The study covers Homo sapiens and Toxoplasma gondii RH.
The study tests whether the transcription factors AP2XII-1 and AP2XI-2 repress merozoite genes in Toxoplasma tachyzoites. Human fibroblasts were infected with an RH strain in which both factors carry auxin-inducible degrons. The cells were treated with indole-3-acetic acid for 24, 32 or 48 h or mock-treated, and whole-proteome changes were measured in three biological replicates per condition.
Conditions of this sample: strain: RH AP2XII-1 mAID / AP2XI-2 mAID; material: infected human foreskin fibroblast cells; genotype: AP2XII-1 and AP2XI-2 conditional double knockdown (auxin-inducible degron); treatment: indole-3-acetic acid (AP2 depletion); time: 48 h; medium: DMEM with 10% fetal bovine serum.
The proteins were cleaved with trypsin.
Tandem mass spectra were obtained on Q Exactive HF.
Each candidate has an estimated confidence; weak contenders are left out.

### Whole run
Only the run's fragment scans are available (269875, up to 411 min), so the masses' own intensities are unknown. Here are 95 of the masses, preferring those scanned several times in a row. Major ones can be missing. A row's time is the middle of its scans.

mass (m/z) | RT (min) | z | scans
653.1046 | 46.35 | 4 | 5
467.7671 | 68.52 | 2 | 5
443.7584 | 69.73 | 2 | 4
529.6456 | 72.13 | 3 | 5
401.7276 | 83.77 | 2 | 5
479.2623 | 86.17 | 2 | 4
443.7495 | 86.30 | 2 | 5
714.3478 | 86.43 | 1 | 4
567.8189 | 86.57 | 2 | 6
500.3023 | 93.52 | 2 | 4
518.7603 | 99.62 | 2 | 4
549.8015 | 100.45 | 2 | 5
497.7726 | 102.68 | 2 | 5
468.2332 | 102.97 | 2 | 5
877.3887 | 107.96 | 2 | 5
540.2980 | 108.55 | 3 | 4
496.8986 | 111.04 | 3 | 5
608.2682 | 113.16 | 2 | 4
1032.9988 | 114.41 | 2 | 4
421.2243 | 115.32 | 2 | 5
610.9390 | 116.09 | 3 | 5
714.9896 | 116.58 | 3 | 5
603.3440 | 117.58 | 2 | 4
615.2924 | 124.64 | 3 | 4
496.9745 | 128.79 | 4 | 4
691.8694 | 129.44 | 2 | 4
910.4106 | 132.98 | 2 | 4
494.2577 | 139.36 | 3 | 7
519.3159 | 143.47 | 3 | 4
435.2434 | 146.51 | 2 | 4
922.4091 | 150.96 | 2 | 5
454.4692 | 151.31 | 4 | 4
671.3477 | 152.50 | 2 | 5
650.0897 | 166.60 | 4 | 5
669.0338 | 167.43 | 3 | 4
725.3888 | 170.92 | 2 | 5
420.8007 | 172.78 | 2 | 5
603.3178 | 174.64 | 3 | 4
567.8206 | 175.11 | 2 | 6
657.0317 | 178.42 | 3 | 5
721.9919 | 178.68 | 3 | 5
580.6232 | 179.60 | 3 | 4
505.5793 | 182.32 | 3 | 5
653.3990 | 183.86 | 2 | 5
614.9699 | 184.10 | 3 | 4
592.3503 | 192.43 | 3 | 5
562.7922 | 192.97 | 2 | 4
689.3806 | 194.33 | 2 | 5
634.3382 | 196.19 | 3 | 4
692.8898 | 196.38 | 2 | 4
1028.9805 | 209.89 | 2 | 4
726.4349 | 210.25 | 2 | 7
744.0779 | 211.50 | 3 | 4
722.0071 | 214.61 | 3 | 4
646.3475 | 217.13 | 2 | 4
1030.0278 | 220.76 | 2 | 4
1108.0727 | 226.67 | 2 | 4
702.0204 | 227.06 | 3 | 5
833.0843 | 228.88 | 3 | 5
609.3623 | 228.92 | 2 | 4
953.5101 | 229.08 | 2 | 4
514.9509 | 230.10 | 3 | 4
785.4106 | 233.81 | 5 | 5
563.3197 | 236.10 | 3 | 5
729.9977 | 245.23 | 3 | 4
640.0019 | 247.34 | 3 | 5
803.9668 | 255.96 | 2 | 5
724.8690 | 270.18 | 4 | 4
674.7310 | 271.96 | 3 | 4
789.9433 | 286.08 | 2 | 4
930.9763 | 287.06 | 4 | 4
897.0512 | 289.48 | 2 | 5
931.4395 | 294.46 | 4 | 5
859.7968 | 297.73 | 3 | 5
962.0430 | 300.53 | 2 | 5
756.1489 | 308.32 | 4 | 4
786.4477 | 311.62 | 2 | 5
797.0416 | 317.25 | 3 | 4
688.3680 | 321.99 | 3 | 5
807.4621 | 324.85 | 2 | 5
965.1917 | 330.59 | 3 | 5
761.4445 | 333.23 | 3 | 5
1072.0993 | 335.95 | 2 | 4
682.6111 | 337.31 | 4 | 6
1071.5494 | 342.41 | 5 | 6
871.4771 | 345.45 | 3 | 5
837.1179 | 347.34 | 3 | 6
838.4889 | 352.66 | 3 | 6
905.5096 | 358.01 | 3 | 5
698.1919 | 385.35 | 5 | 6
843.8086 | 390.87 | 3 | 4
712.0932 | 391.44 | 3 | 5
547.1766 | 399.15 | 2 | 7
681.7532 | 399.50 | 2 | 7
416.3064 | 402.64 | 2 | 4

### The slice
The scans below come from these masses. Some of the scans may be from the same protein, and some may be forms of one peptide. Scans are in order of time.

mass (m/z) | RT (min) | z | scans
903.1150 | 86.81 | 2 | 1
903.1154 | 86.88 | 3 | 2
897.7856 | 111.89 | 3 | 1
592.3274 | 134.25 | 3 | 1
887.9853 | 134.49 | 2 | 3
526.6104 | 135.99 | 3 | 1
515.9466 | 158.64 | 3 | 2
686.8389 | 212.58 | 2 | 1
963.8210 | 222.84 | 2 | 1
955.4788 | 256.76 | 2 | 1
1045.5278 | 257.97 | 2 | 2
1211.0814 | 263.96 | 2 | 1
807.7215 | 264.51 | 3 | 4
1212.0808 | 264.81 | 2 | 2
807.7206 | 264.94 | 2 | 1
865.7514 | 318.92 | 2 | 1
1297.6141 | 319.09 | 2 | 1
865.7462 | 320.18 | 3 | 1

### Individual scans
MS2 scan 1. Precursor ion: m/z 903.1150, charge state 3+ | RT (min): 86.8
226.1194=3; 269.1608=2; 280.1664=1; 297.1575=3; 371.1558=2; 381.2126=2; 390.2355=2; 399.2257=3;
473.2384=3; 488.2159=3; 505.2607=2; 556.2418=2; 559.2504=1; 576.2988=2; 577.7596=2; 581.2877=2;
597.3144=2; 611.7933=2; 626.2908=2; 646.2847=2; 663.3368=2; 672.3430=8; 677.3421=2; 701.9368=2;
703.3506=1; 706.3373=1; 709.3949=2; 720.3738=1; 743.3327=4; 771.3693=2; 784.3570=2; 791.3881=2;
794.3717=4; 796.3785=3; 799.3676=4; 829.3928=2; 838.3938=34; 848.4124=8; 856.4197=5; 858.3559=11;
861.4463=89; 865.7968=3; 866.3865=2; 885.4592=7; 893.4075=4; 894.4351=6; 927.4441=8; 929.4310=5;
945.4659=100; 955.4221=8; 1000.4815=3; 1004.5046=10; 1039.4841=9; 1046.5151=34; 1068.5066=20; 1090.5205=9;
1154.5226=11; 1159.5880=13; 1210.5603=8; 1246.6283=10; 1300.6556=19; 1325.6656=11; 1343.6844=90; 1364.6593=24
Sequences that fit:
- GPAAPDM(ox)KPSADPIPSLTPGNTADSGVK - 99%
Annotated peaks:
mz,ion
226.1194,b3
269.1608,a4
297.1575,b4
371.1558,internal PSAD
390.2355,y4
399.2257,internal PSLT
473.2384,y10^2
488.2159,internal PDM(ox)K
505.2607,y5
576.2988,y6
577.7596,b12^2
626.2908,b13^2
663.3368,y14-H2O^2
672.3430,y14^2
677.3421,y7
720.3738,y15-NH3^2
784.3570,b8
791.3881,y8
848.4124,y9
861.4463,y18-H2O^2
927.4441,y10-H2O
945.4659,y10
1039.4841,b11
1046.5151,y11
1090.5205,b12-CH4SO
1154.5226,b12
1159.5880,y12
1246.6283,y13
1300.6556,b14-CH4SO
1325.6656,y27^2
1343.6844,y14
1364.6593,b14

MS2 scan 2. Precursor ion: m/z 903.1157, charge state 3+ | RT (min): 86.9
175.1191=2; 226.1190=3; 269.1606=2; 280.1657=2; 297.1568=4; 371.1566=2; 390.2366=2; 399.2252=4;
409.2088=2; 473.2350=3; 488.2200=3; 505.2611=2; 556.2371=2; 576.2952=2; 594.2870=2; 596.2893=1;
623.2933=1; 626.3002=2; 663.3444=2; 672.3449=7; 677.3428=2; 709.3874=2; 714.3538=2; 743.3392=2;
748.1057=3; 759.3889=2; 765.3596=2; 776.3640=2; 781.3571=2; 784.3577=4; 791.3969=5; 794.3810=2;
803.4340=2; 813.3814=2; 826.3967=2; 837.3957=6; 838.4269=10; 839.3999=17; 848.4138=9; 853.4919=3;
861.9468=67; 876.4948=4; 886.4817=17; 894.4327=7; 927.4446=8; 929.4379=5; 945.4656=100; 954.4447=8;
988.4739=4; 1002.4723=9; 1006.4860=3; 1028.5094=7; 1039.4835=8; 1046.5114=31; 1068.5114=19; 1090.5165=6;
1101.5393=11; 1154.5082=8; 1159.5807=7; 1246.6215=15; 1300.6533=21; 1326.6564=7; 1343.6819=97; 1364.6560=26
The same precursor as scan 1 and at about the same time. The peaks in common include that scan's y9, y10, y10^2, y11, y12, y13, y14 and y14^2.
Sequences that fit:
- GPAAPDM(ox)KPSADPIPSLTPGNTADSGVK - 99%
Annotated peaks:
mz,ion
226.1190,b3
269.1606,a4
297.1568,b4
371.1566,internal PSAD
390.2366,y4
399.2252,internal PSLT
473.2350,y10^2
488.2200,internal PDM(ox)K
505.2611,y5
556.2371,internal PGNTAD
576.2952,y6
663.3444,y14-H2O^2
672.3449,y14^2
677.3428,y7
784.3577,b8
791.3969,y8
826.3967,y17-NH3^2
848.4138,y9
861.9468,y18-NH3^2
927.4446,y10-H2O
945.4656,y10
1028.5094,y11-H2O
1039.4835,b11
1046.5114,y11
1090.5165,b12-CH4SO
1154.5082,b12
1159.5807,y12
1246.6215,y13
1300.6533,b14-CH4SO
1326.6564,y14-NH3
1343.6819,y14
1364.6560,b14

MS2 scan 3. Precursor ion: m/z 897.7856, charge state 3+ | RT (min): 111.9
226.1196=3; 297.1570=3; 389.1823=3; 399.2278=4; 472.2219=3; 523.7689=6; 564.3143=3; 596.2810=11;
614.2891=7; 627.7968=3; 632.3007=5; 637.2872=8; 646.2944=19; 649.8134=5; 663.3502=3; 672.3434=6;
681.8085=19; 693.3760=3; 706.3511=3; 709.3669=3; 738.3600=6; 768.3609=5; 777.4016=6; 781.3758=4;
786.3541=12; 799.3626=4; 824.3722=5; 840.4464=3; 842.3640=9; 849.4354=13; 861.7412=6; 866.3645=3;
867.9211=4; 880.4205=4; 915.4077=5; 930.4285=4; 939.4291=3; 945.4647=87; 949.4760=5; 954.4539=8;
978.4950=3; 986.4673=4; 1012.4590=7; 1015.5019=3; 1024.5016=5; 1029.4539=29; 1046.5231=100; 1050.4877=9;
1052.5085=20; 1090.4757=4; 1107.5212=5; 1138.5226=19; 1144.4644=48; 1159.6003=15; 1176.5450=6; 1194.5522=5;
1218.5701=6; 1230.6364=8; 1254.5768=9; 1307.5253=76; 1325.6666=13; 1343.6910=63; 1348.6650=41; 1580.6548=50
Relative to scan 1, this peptide measures about 15.99 Da lighter. Shared peaks include that scan's b3, b4, y10, y11, y12, y14 and y14^2. Moved by the same mass: scan 1's b8 to 768.3609, b12 to 1138.5226, b14 to 1348.6650.
Sequences that fit:
- GPAAPDMKPSADPIPSLTPGNTADSGVK - 90%
Annotated peaks:
mz,ion
226.1196,b3
297.1570,b4
399.2278,internal PSLT
472.2219,internal PDMK
523.7689,y11^2
663.3502,y14-H2O^2
672.3434,y14^2
768.3609,b8
777.4016,y16^2
945.4647,y10
1046.5231,y11
1138.5226,b12
1159.6003,y12
1218.5701,b13-NH3
1325.6666,y14-H2O
1343.6910,y14
1348.6650,b14

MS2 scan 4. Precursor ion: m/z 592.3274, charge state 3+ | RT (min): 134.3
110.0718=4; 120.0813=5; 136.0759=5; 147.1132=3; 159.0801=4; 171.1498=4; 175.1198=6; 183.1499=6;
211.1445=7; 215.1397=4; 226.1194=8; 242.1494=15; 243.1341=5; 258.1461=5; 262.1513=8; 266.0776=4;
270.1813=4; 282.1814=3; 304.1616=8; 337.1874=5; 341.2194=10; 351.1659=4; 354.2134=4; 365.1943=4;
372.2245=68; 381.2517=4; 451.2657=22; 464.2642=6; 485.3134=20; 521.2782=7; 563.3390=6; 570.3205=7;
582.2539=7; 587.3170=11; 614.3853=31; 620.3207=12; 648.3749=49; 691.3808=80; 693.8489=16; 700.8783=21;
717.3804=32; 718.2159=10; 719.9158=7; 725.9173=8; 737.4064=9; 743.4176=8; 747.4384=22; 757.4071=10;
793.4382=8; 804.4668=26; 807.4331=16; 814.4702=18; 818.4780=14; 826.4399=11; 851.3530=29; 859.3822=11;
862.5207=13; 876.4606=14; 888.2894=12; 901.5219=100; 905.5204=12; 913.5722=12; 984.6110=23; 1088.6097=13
Sequences that fit:
- LQVIDETASAVYLPQK - 99%
Annotated peaks:
mz,ion
136.0759,Y immonium
147.1132,y1
242.1494,b2
258.1461,y2-NH3
341.2194,b3
354.2134,y3-H2O
372.2245,y3
485.3134,y4
648.3749,y5
747.4384,y6
818.4780,y7
905.5204,y8

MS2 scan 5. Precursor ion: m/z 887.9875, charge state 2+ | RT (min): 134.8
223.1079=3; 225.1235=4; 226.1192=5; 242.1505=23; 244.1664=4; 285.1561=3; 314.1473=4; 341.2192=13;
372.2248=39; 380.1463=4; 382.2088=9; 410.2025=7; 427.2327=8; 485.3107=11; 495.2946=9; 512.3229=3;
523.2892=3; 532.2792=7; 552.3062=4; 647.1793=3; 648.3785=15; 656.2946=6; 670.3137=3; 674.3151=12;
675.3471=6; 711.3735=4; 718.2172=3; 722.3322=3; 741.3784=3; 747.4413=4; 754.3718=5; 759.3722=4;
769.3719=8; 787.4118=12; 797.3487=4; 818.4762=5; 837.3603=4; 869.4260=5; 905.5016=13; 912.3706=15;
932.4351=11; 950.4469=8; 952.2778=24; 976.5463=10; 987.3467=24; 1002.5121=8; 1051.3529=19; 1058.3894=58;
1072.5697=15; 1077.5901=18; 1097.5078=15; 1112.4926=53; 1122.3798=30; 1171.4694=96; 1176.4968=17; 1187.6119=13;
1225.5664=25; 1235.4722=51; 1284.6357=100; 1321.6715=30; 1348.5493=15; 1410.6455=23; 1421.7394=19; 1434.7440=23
Same neutral mass as scan 4, at another charge and at about the same time. Recurring here: scan 4's b2, b3, y3, y4, y5, y6, y7 and y8.
Sequences that fit:
- LQVIDETASAVYLPQK - 99%
Annotated peaks:
mz,ion
225.1235,b2-NH3
242.1505,b2
341.2192,b3
372.2248,y3
485.3107,y4
552.3062,b5-NH3
648.3785,y5
747.4413,y6
818.4762,y7
905.5016,y8
976.5463,y9
1077.5901,y10
1321.6715,y12
1434.7440,y13

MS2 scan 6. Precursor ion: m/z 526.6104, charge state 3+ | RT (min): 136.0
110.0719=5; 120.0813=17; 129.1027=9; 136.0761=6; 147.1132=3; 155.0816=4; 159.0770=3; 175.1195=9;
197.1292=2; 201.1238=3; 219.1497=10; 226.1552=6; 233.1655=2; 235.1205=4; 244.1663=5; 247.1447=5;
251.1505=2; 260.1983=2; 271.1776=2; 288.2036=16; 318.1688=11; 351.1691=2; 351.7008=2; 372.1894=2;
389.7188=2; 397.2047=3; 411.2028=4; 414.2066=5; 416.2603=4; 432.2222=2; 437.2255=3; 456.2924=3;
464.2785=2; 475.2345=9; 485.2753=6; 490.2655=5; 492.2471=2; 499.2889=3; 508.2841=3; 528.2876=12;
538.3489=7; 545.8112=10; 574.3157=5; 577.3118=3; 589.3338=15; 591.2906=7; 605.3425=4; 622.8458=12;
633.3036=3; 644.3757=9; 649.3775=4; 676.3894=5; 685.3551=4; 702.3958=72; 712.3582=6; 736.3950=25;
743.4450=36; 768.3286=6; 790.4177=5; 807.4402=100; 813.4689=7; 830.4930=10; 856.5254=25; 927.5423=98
Sequences that fit:
- DAFPGYPKPLW(diox)VR - 85%
Annotated peaks:
mz,ion
120.0813,F immonium
136.0761,Y immonium
155.0816,internal PG
159.0770,a2
175.1195,y1
226.1552,internal PK
351.7008,y5^2
464.2785,y7^2
475.2345,y3-NH3
545.8112,y8^2
574.3157,y9^2
605.3425,y4
622.8458,y10^2
702.3958,y5
813.4689,y6-NH3
830.4930,y6
927.5423,y7

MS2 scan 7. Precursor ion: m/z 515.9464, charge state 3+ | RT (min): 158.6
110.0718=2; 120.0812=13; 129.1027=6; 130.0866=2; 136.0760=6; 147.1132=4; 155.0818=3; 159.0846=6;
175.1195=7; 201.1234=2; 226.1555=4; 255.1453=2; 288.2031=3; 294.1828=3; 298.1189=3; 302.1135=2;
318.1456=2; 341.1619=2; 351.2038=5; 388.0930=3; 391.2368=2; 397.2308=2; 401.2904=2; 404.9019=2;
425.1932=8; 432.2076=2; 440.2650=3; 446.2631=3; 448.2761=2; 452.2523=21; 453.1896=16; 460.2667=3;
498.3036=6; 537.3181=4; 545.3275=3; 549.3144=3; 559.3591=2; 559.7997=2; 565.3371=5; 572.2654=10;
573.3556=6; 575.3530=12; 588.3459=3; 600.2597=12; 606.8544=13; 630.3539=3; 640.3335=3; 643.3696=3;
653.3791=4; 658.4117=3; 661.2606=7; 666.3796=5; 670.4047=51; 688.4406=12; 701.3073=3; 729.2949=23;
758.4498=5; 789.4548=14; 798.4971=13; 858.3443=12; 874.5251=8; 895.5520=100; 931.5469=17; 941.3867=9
Compared with scan 6, the neutral mass is about 31.99 Da lighter. The peaks in common include scan 6's y1. Shifted by that mass, divided by the ion's charge: that scan's y4 to 573.3556, y5 to 670.4047, y6 to 798.4971, y7 to 895.5520, y7^2 to 448.2761.
Sequences that fit:
- DAFPGYPKPLWVR - 99%
Annotated peaks:
mz,ion
120.0812,F immonium
136.0760,Y immonium
155.0818,internal PG
175.1195,y1
226.1555,internal PK
318.1456,internal PGY
391.2368,y6-NH3^2
404.9019,y10^3
448.2761,y7^2
460.2667,y3
573.3556,y4
606.8544,y10^2
653.3791,y5-NH3
670.4047,y5
798.4971,y6
895.5520,y7

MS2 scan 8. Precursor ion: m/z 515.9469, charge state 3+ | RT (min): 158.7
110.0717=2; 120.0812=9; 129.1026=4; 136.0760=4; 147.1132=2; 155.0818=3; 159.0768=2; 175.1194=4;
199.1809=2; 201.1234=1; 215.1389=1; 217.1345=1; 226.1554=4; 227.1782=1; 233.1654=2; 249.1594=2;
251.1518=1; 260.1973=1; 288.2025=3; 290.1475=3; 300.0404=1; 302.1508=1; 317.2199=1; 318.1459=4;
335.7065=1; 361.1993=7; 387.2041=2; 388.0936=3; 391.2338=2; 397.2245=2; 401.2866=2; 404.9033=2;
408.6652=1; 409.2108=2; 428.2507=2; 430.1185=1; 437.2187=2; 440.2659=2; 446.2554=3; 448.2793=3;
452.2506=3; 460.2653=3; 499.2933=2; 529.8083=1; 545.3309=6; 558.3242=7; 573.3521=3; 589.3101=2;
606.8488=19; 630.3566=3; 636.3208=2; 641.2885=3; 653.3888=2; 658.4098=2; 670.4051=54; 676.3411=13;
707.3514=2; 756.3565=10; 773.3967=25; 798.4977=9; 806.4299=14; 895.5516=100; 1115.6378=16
Same precursor as scan 7 and at about the same time. The peaks in common include that scan's y3, y4, y5, y6, y7, y7^2, y10^2 and y10^3.
Sequences that fit:
- DAFPGYPKPLWVR - 98%
Annotated peaks:
mz,ion
120.0812,F immonium
136.0760,Y immonium
155.0818,internal PG
159.0768,a2
175.1194,y1
226.1554,internal PK
302.1508,internal FPG
318.1459,internal PGY
335.7065,y5^2
397.2245,internal PLW
404.9033,y10^3
448.2793,y7^2
460.2653,y3
529.8083,y8^2
558.3242,y9^2
573.3521,y4
606.8488,y10^2
670.4051,y5
798.4977,y6
895.5516,y7
1115.6378,y9

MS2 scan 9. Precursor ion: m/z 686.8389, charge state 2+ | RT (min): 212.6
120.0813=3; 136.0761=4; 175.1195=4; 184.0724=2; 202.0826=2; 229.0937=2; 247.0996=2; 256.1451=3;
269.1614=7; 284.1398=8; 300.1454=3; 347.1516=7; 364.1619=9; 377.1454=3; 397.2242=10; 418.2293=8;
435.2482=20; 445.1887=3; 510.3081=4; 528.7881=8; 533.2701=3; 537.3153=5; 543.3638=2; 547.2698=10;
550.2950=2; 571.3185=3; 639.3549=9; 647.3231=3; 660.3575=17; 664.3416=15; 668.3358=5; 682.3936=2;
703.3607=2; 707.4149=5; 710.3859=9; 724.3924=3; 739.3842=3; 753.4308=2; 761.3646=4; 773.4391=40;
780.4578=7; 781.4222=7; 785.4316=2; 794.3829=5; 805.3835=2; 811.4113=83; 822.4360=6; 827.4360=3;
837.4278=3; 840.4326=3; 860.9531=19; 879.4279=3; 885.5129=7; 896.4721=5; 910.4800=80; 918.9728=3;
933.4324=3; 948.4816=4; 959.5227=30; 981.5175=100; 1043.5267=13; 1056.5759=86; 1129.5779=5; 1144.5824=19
Sequences that fit:
- GGGGYAVFNDIFR - 99%
Annotated peaks:
mz,ion
120.0813,F immonium
136.0761,Y immonium
175.1195,y1
229.0937,b4
377.1454,internal FND
445.1887,b6-H2O
533.2701,y4-NH3
550.2950,y4
664.3416,y5
794.3829,y6-NH3
811.4113,y6
910.4800,y7
981.5175,y8
1144.5824,y9

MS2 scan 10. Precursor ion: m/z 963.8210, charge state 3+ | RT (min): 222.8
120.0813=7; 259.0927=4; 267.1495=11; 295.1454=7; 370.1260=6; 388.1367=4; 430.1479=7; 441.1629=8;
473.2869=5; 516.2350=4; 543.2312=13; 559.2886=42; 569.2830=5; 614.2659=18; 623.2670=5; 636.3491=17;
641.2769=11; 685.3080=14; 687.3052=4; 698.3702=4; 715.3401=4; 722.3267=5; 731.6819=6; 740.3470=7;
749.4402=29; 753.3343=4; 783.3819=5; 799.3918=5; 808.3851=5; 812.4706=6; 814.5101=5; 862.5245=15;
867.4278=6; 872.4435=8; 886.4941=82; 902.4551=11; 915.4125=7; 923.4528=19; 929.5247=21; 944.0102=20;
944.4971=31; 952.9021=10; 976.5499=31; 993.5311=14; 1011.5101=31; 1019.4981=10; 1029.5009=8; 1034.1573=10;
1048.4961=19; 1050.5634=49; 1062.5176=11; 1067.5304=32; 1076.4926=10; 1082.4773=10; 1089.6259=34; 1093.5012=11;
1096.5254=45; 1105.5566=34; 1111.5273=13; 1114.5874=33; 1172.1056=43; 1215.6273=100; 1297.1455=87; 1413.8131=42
Sequences that fit: no confident match

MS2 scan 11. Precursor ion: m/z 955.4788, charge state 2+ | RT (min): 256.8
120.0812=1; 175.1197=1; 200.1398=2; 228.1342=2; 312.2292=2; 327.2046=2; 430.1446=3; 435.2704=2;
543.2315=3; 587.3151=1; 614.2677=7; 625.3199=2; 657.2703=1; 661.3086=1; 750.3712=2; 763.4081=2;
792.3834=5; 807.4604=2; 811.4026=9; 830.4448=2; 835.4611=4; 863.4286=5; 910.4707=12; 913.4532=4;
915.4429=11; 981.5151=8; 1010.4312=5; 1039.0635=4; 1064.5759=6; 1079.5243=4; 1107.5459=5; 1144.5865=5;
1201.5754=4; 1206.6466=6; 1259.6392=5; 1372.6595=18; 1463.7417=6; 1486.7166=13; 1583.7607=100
Against scan 9, this peptide measures about 537.28 Da heavier. Recurring here: scan 9's y1, y6, y7, y8 and y9.
Sequences that fit:
- NLVPNGGGGYAVFNDIFR - 99%
Annotated peaks:
mz,ion
120.0812,F immonium
175.1197,y1
200.1398,a2
228.1342,b2
327.2046,b3
435.2704,y3
792.3834,y15^2
811.4026,y6
910.4707,y7
981.5151,y8
1144.5865,y9
1372.6595,y13
1486.7166,y14
1583.7607,y15

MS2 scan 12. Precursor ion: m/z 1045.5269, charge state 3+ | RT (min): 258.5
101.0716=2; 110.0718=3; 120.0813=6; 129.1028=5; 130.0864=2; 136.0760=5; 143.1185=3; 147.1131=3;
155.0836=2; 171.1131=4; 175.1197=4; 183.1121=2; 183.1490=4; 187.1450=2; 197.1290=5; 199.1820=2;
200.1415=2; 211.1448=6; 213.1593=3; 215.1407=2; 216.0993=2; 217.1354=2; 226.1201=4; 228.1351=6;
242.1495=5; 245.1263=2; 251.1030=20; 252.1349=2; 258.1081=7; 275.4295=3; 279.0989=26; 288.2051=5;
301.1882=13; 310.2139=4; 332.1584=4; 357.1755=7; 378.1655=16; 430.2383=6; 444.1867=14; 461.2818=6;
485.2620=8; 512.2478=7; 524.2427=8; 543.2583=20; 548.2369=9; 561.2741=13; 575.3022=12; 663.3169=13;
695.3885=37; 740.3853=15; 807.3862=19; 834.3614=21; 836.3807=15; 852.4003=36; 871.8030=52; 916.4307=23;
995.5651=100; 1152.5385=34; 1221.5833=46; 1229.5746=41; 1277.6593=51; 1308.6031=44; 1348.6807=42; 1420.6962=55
Sequences that fit: unassigned

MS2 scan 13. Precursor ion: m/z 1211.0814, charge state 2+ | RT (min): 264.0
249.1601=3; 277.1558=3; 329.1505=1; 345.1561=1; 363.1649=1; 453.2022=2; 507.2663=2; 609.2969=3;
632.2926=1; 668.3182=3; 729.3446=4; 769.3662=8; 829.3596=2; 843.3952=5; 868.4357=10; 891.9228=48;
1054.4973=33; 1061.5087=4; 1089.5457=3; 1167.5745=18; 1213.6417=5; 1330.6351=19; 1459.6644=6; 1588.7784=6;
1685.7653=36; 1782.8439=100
Sequences that fit:
- YIFTNPPEEYLGEVTSFC(cam)VR - 99%
Annotated peaks:
mz,ion
249.1601,a2
277.1558,b2
345.1561,internal FTN-H2O
363.1649,internal FTN
507.2663,b4-H2O
632.2926,internal PEEYL
668.3182,y5
729.3446,internal PPEEYL
769.3662,y6
843.3952,y14^2
868.4357,y7
891.9228,y15^2
1054.4973,y9
1167.5745,y10
1330.6351,y11
1459.6644,y12
1685.7653,y14
1782.8439,y15

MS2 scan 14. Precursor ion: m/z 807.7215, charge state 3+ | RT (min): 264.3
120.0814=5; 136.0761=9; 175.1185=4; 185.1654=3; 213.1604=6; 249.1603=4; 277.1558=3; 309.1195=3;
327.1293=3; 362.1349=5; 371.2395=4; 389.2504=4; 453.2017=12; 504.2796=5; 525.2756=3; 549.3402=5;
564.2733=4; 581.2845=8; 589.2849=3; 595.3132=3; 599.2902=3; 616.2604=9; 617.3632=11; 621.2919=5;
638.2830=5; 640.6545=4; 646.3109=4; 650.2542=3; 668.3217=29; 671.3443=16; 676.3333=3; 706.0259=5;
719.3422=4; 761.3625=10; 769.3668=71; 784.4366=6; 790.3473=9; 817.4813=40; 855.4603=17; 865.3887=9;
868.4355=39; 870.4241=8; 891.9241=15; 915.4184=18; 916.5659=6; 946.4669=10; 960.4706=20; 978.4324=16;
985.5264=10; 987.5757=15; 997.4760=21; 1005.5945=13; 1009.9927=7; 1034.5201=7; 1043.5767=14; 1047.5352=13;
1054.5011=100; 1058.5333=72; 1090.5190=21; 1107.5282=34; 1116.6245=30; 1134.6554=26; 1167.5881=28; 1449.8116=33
Same neutral mass as scan 13, at another charge and at about the same time. Recurring here: that scan's b2, y5, y6, y7, y9, y10 and y15^2.
Sequences that fit:
- YIFTNPPEEYLGEVTSFC(cam)VR - 99%
Annotated peaks:
mz,ion
120.0814,F immonium
136.0761,Y immonium
175.1185,y1
249.1603,a2
277.1558,b2
453.2017,internal PPEE
525.2756,b4
581.2845,y4
616.2604,internal PPEEY
668.3217,y5
719.3422,b6-NH3
769.3668,y6
868.4355,y7
891.9241,y15^2
997.4760,y8
1054.5011,y9
1167.5881,y10

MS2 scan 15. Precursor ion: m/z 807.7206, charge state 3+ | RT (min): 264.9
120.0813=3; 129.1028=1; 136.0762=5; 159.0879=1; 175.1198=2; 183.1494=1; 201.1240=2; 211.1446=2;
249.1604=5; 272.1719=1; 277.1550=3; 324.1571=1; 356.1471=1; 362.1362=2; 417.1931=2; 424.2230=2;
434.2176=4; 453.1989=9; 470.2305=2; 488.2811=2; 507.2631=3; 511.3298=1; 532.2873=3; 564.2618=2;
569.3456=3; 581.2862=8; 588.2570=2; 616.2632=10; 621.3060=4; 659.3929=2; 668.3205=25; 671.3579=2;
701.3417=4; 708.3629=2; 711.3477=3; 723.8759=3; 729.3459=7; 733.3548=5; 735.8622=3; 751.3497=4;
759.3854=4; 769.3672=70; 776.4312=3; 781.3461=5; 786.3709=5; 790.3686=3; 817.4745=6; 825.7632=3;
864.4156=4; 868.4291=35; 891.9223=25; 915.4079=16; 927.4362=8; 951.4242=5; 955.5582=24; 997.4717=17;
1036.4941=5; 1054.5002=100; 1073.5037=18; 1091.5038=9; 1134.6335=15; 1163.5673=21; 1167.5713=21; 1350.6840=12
The same precursor as scan 14. The peaks in common include that scan's y4, y5, y6, y7, y8, y9, y10 and y15^2.
Sequences that fit:
- YIFTNPPEEYLGEVTSFC(cam)VR - 99%
Annotated peaks:
mz,ion
120.0813,F immonium
136.0762,Y immonium
175.1198,y1
201.1240,internal VT
249.1604,a2
277.1550,b2
324.1571,internal PPE
356.1471,internal PEE
417.1931,y3-NH3
424.2230,b3
434.2176,y3
453.1989,internal PPEE
507.2631,b4-H2O
564.2618,y4-NH3
581.2862,y4
616.2632,internal PPEEY
621.3060,b5-H2O
668.3205,y5
729.3459,internal PPEEYL
751.3497,y6-H2O
769.3672,y6
868.4291,y7
891.9223,y15^2
997.4717,y8
1036.4941,y9-H2O
1054.5002,y9
1073.5037,b9-H2O
1091.5038,b9
1167.5713,y10

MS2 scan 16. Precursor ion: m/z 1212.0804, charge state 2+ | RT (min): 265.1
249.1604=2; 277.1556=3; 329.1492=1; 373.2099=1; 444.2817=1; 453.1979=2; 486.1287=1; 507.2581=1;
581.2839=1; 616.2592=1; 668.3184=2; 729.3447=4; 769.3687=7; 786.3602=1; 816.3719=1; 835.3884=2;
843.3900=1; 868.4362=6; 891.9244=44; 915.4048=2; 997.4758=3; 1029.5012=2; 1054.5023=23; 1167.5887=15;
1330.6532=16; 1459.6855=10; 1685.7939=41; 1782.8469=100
Sequences that fit:
- YIFTNPPEEYLGEVTSFC(cam)VR at M+2 - 95%
Annotated peaks:
mz,ion
249.1604,a2
277.1556,b2
453.1979,internal PPEE
507.2581,b4-H2O
581.2839,y4
616.2592,internal PPEEY
668.3184,y5
729.3447,internal PPEEYL
769.3687,y6
786.3602,y13-NH3^2
843.3900,y14^2
868.4362,y7
891.9244,y15^2
997.4758,y8
1054.5023,y9
1167.5887,y10
1330.6532,y11
1459.6855,y12
1685.7939,y14
1782.8469,y15

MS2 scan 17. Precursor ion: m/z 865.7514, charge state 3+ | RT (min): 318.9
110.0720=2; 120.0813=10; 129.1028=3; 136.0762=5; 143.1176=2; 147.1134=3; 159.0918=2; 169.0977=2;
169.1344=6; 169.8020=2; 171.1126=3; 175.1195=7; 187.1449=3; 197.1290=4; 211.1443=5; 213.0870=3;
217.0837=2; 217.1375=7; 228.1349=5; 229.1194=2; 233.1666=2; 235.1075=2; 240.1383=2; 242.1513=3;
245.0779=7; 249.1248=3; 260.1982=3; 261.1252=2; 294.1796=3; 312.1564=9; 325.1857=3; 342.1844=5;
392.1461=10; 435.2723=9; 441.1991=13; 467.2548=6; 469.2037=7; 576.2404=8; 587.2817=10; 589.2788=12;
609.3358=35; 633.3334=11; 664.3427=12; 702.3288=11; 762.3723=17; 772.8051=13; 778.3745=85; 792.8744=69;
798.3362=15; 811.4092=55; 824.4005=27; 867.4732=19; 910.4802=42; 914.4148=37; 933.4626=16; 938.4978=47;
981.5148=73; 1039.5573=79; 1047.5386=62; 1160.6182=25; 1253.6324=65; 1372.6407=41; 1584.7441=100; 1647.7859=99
Sequences that fit:
- FC(cam)QTFNLVPN(deam)GGGGYAVFNDIFR at M+1 - 90%
Annotated peaks:
mz,ion
120.0813,F immonium
136.0762,Y immonium
175.1195,y1
312.1564,internal VPN(deam)
435.2723,y3
664.3427,y5
792.8744,y15^2
811.4092,y6
910.4802,y7
981.5148,y8
1584.7441,y15

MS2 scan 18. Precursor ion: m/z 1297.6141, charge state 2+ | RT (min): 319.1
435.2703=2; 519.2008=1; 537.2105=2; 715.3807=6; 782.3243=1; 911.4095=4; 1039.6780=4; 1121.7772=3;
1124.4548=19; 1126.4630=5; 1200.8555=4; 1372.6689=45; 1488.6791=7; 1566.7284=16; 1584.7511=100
Sequences that fit:
- FC(cam)QTFNLVPN(deam)GGGGYAVFNDIFR - 60%
Annotated peaks:
mz,ion
435.2703,y3
519.2008,b4-H2O
537.2105,b4
911.4095,b7
1372.6689,y13
1566.7284,y15-H2O
1584.7511,y15

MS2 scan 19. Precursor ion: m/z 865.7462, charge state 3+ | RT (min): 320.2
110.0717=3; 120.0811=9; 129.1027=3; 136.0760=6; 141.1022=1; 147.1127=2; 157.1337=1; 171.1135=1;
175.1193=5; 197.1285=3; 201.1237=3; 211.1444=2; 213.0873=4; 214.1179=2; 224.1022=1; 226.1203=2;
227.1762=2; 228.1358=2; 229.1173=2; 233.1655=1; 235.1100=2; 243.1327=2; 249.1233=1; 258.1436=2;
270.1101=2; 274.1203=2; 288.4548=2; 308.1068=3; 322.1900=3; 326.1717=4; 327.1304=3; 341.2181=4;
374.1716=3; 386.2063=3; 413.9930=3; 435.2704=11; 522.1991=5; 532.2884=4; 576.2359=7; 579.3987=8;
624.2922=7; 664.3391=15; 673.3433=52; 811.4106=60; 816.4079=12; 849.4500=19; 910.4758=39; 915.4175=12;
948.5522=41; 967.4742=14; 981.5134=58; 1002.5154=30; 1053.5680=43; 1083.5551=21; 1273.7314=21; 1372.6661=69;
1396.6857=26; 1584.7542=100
Sequences that fit:
- FC(cam)QTFNLVPN(deam)GGGGYAVFNDIFR at M+1 - 90%
Annotated peaks:
mz,ion
120.0811,F immonium
136.0760,Y immonium
171.1135,internal AV
175.1193,y1
197.1285,internal VP
201.1237,internal DI-CO
213.0873,internal PN(deam)
228.1358,internal NL
229.1173,internal DI
235.1100,internal YA
249.1233,internal TF
270.1101,internal PN(deam)G
308.1068,b2
322.1900,y2
327.1304,internal PN(deam)GG
435.2704,y3
532.2884,y4-H2O
664.3391,y5
811.4106,y6
910.4758,y7
981.5134,y8
1372.6661,y13
1584.7542,y15

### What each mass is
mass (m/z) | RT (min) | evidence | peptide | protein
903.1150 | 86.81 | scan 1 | GPAAPDM(ox)KPSADPIPSLTPGNTADSGVK | Family A protein (A0A7J6JVM5)
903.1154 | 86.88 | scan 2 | GPAAPDM(ox)KPSADPIPSLTPGNTADSGVK | Family A protein (A0A7J6JVM5)
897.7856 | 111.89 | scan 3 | GPAAPDMKPSADPIPSLTPGNTADSGVK | Family A protein (A0A7J6JVM5)
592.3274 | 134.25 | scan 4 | LQVIDETASAVYLPQK | Family A protein (A0A7J6JVM5)
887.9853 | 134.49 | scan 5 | LQVIDETASAVYLPQK | Family A protein (A0A7J6JVM5)
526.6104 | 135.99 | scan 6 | DAFPGYPKPLW(diox)VR | Family A protein (A0A7J6JVM5)
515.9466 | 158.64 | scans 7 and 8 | DAFPGYPKPLWVR | Family A protein (A0A7J6JVM5)
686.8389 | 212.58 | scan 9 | GGGGYAVFNDIFR | Nuclear transport factor 2 (B9PGA4)
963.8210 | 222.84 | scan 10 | unlabelled | -
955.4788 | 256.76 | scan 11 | NLVPNGGGGYAVFNDIFR | Nuclear transport factor 2 (B9PGA4)
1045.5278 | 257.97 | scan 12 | unlabelled | -
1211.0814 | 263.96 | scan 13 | YIFTNPPEEYLGEVTSFC(cam)VR | Family A protein (A0A7J6JVM5)
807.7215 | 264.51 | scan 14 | YIFTNPPEEYLGEVTSFC(cam)VR | Family A protein (A0A7J6JVM5)
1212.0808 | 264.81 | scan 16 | YIFTNPPEEYLGEVTSFC(cam)VR at M+2 | Family A protein (A0A7J6JVM5)
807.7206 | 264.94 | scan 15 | YIFTNPPEEYLGEVTSFC(cam)VR | Family A protein (A0A7J6JVM5)
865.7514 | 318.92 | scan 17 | FC(cam)QTFNLVPN(deam)GGGGYAVFNDIFR at M+1 | Nuclear transport factor 2 (B9PGA4)
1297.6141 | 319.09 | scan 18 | FC(cam)QTFNLVPN(deam)GGGGYAVFNDIFR (uncertain) | Nuclear transport factor 2 (B9PGA4), if the peptide is right
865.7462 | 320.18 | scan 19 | FC(cam)QTFNLVPN(deam)GGGGYAVFNDIFR at M+1 | Nuclear transport factor 2 (B9PGA4)

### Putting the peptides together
- Scans 1, 2, 3, 4, 5, 6, 7, 8, 13, 14, 15 and 16: 4 peptides of Family A protein (TGRH88_065470, A0A7J6JVM5, Toxoplasma gondii). These scans cover residues 60-75, 108-120, 140-159 and 261-288 of its 353 residues.
- Scans 9, 11, 17 and 19: 3 peptides of Nuclear transport factor 2 (BN1205_022200, B9PGA4, Toxoplasma gondii). These scans cover residues 99-121 of its 125 residues. Scan 18 may belong here too.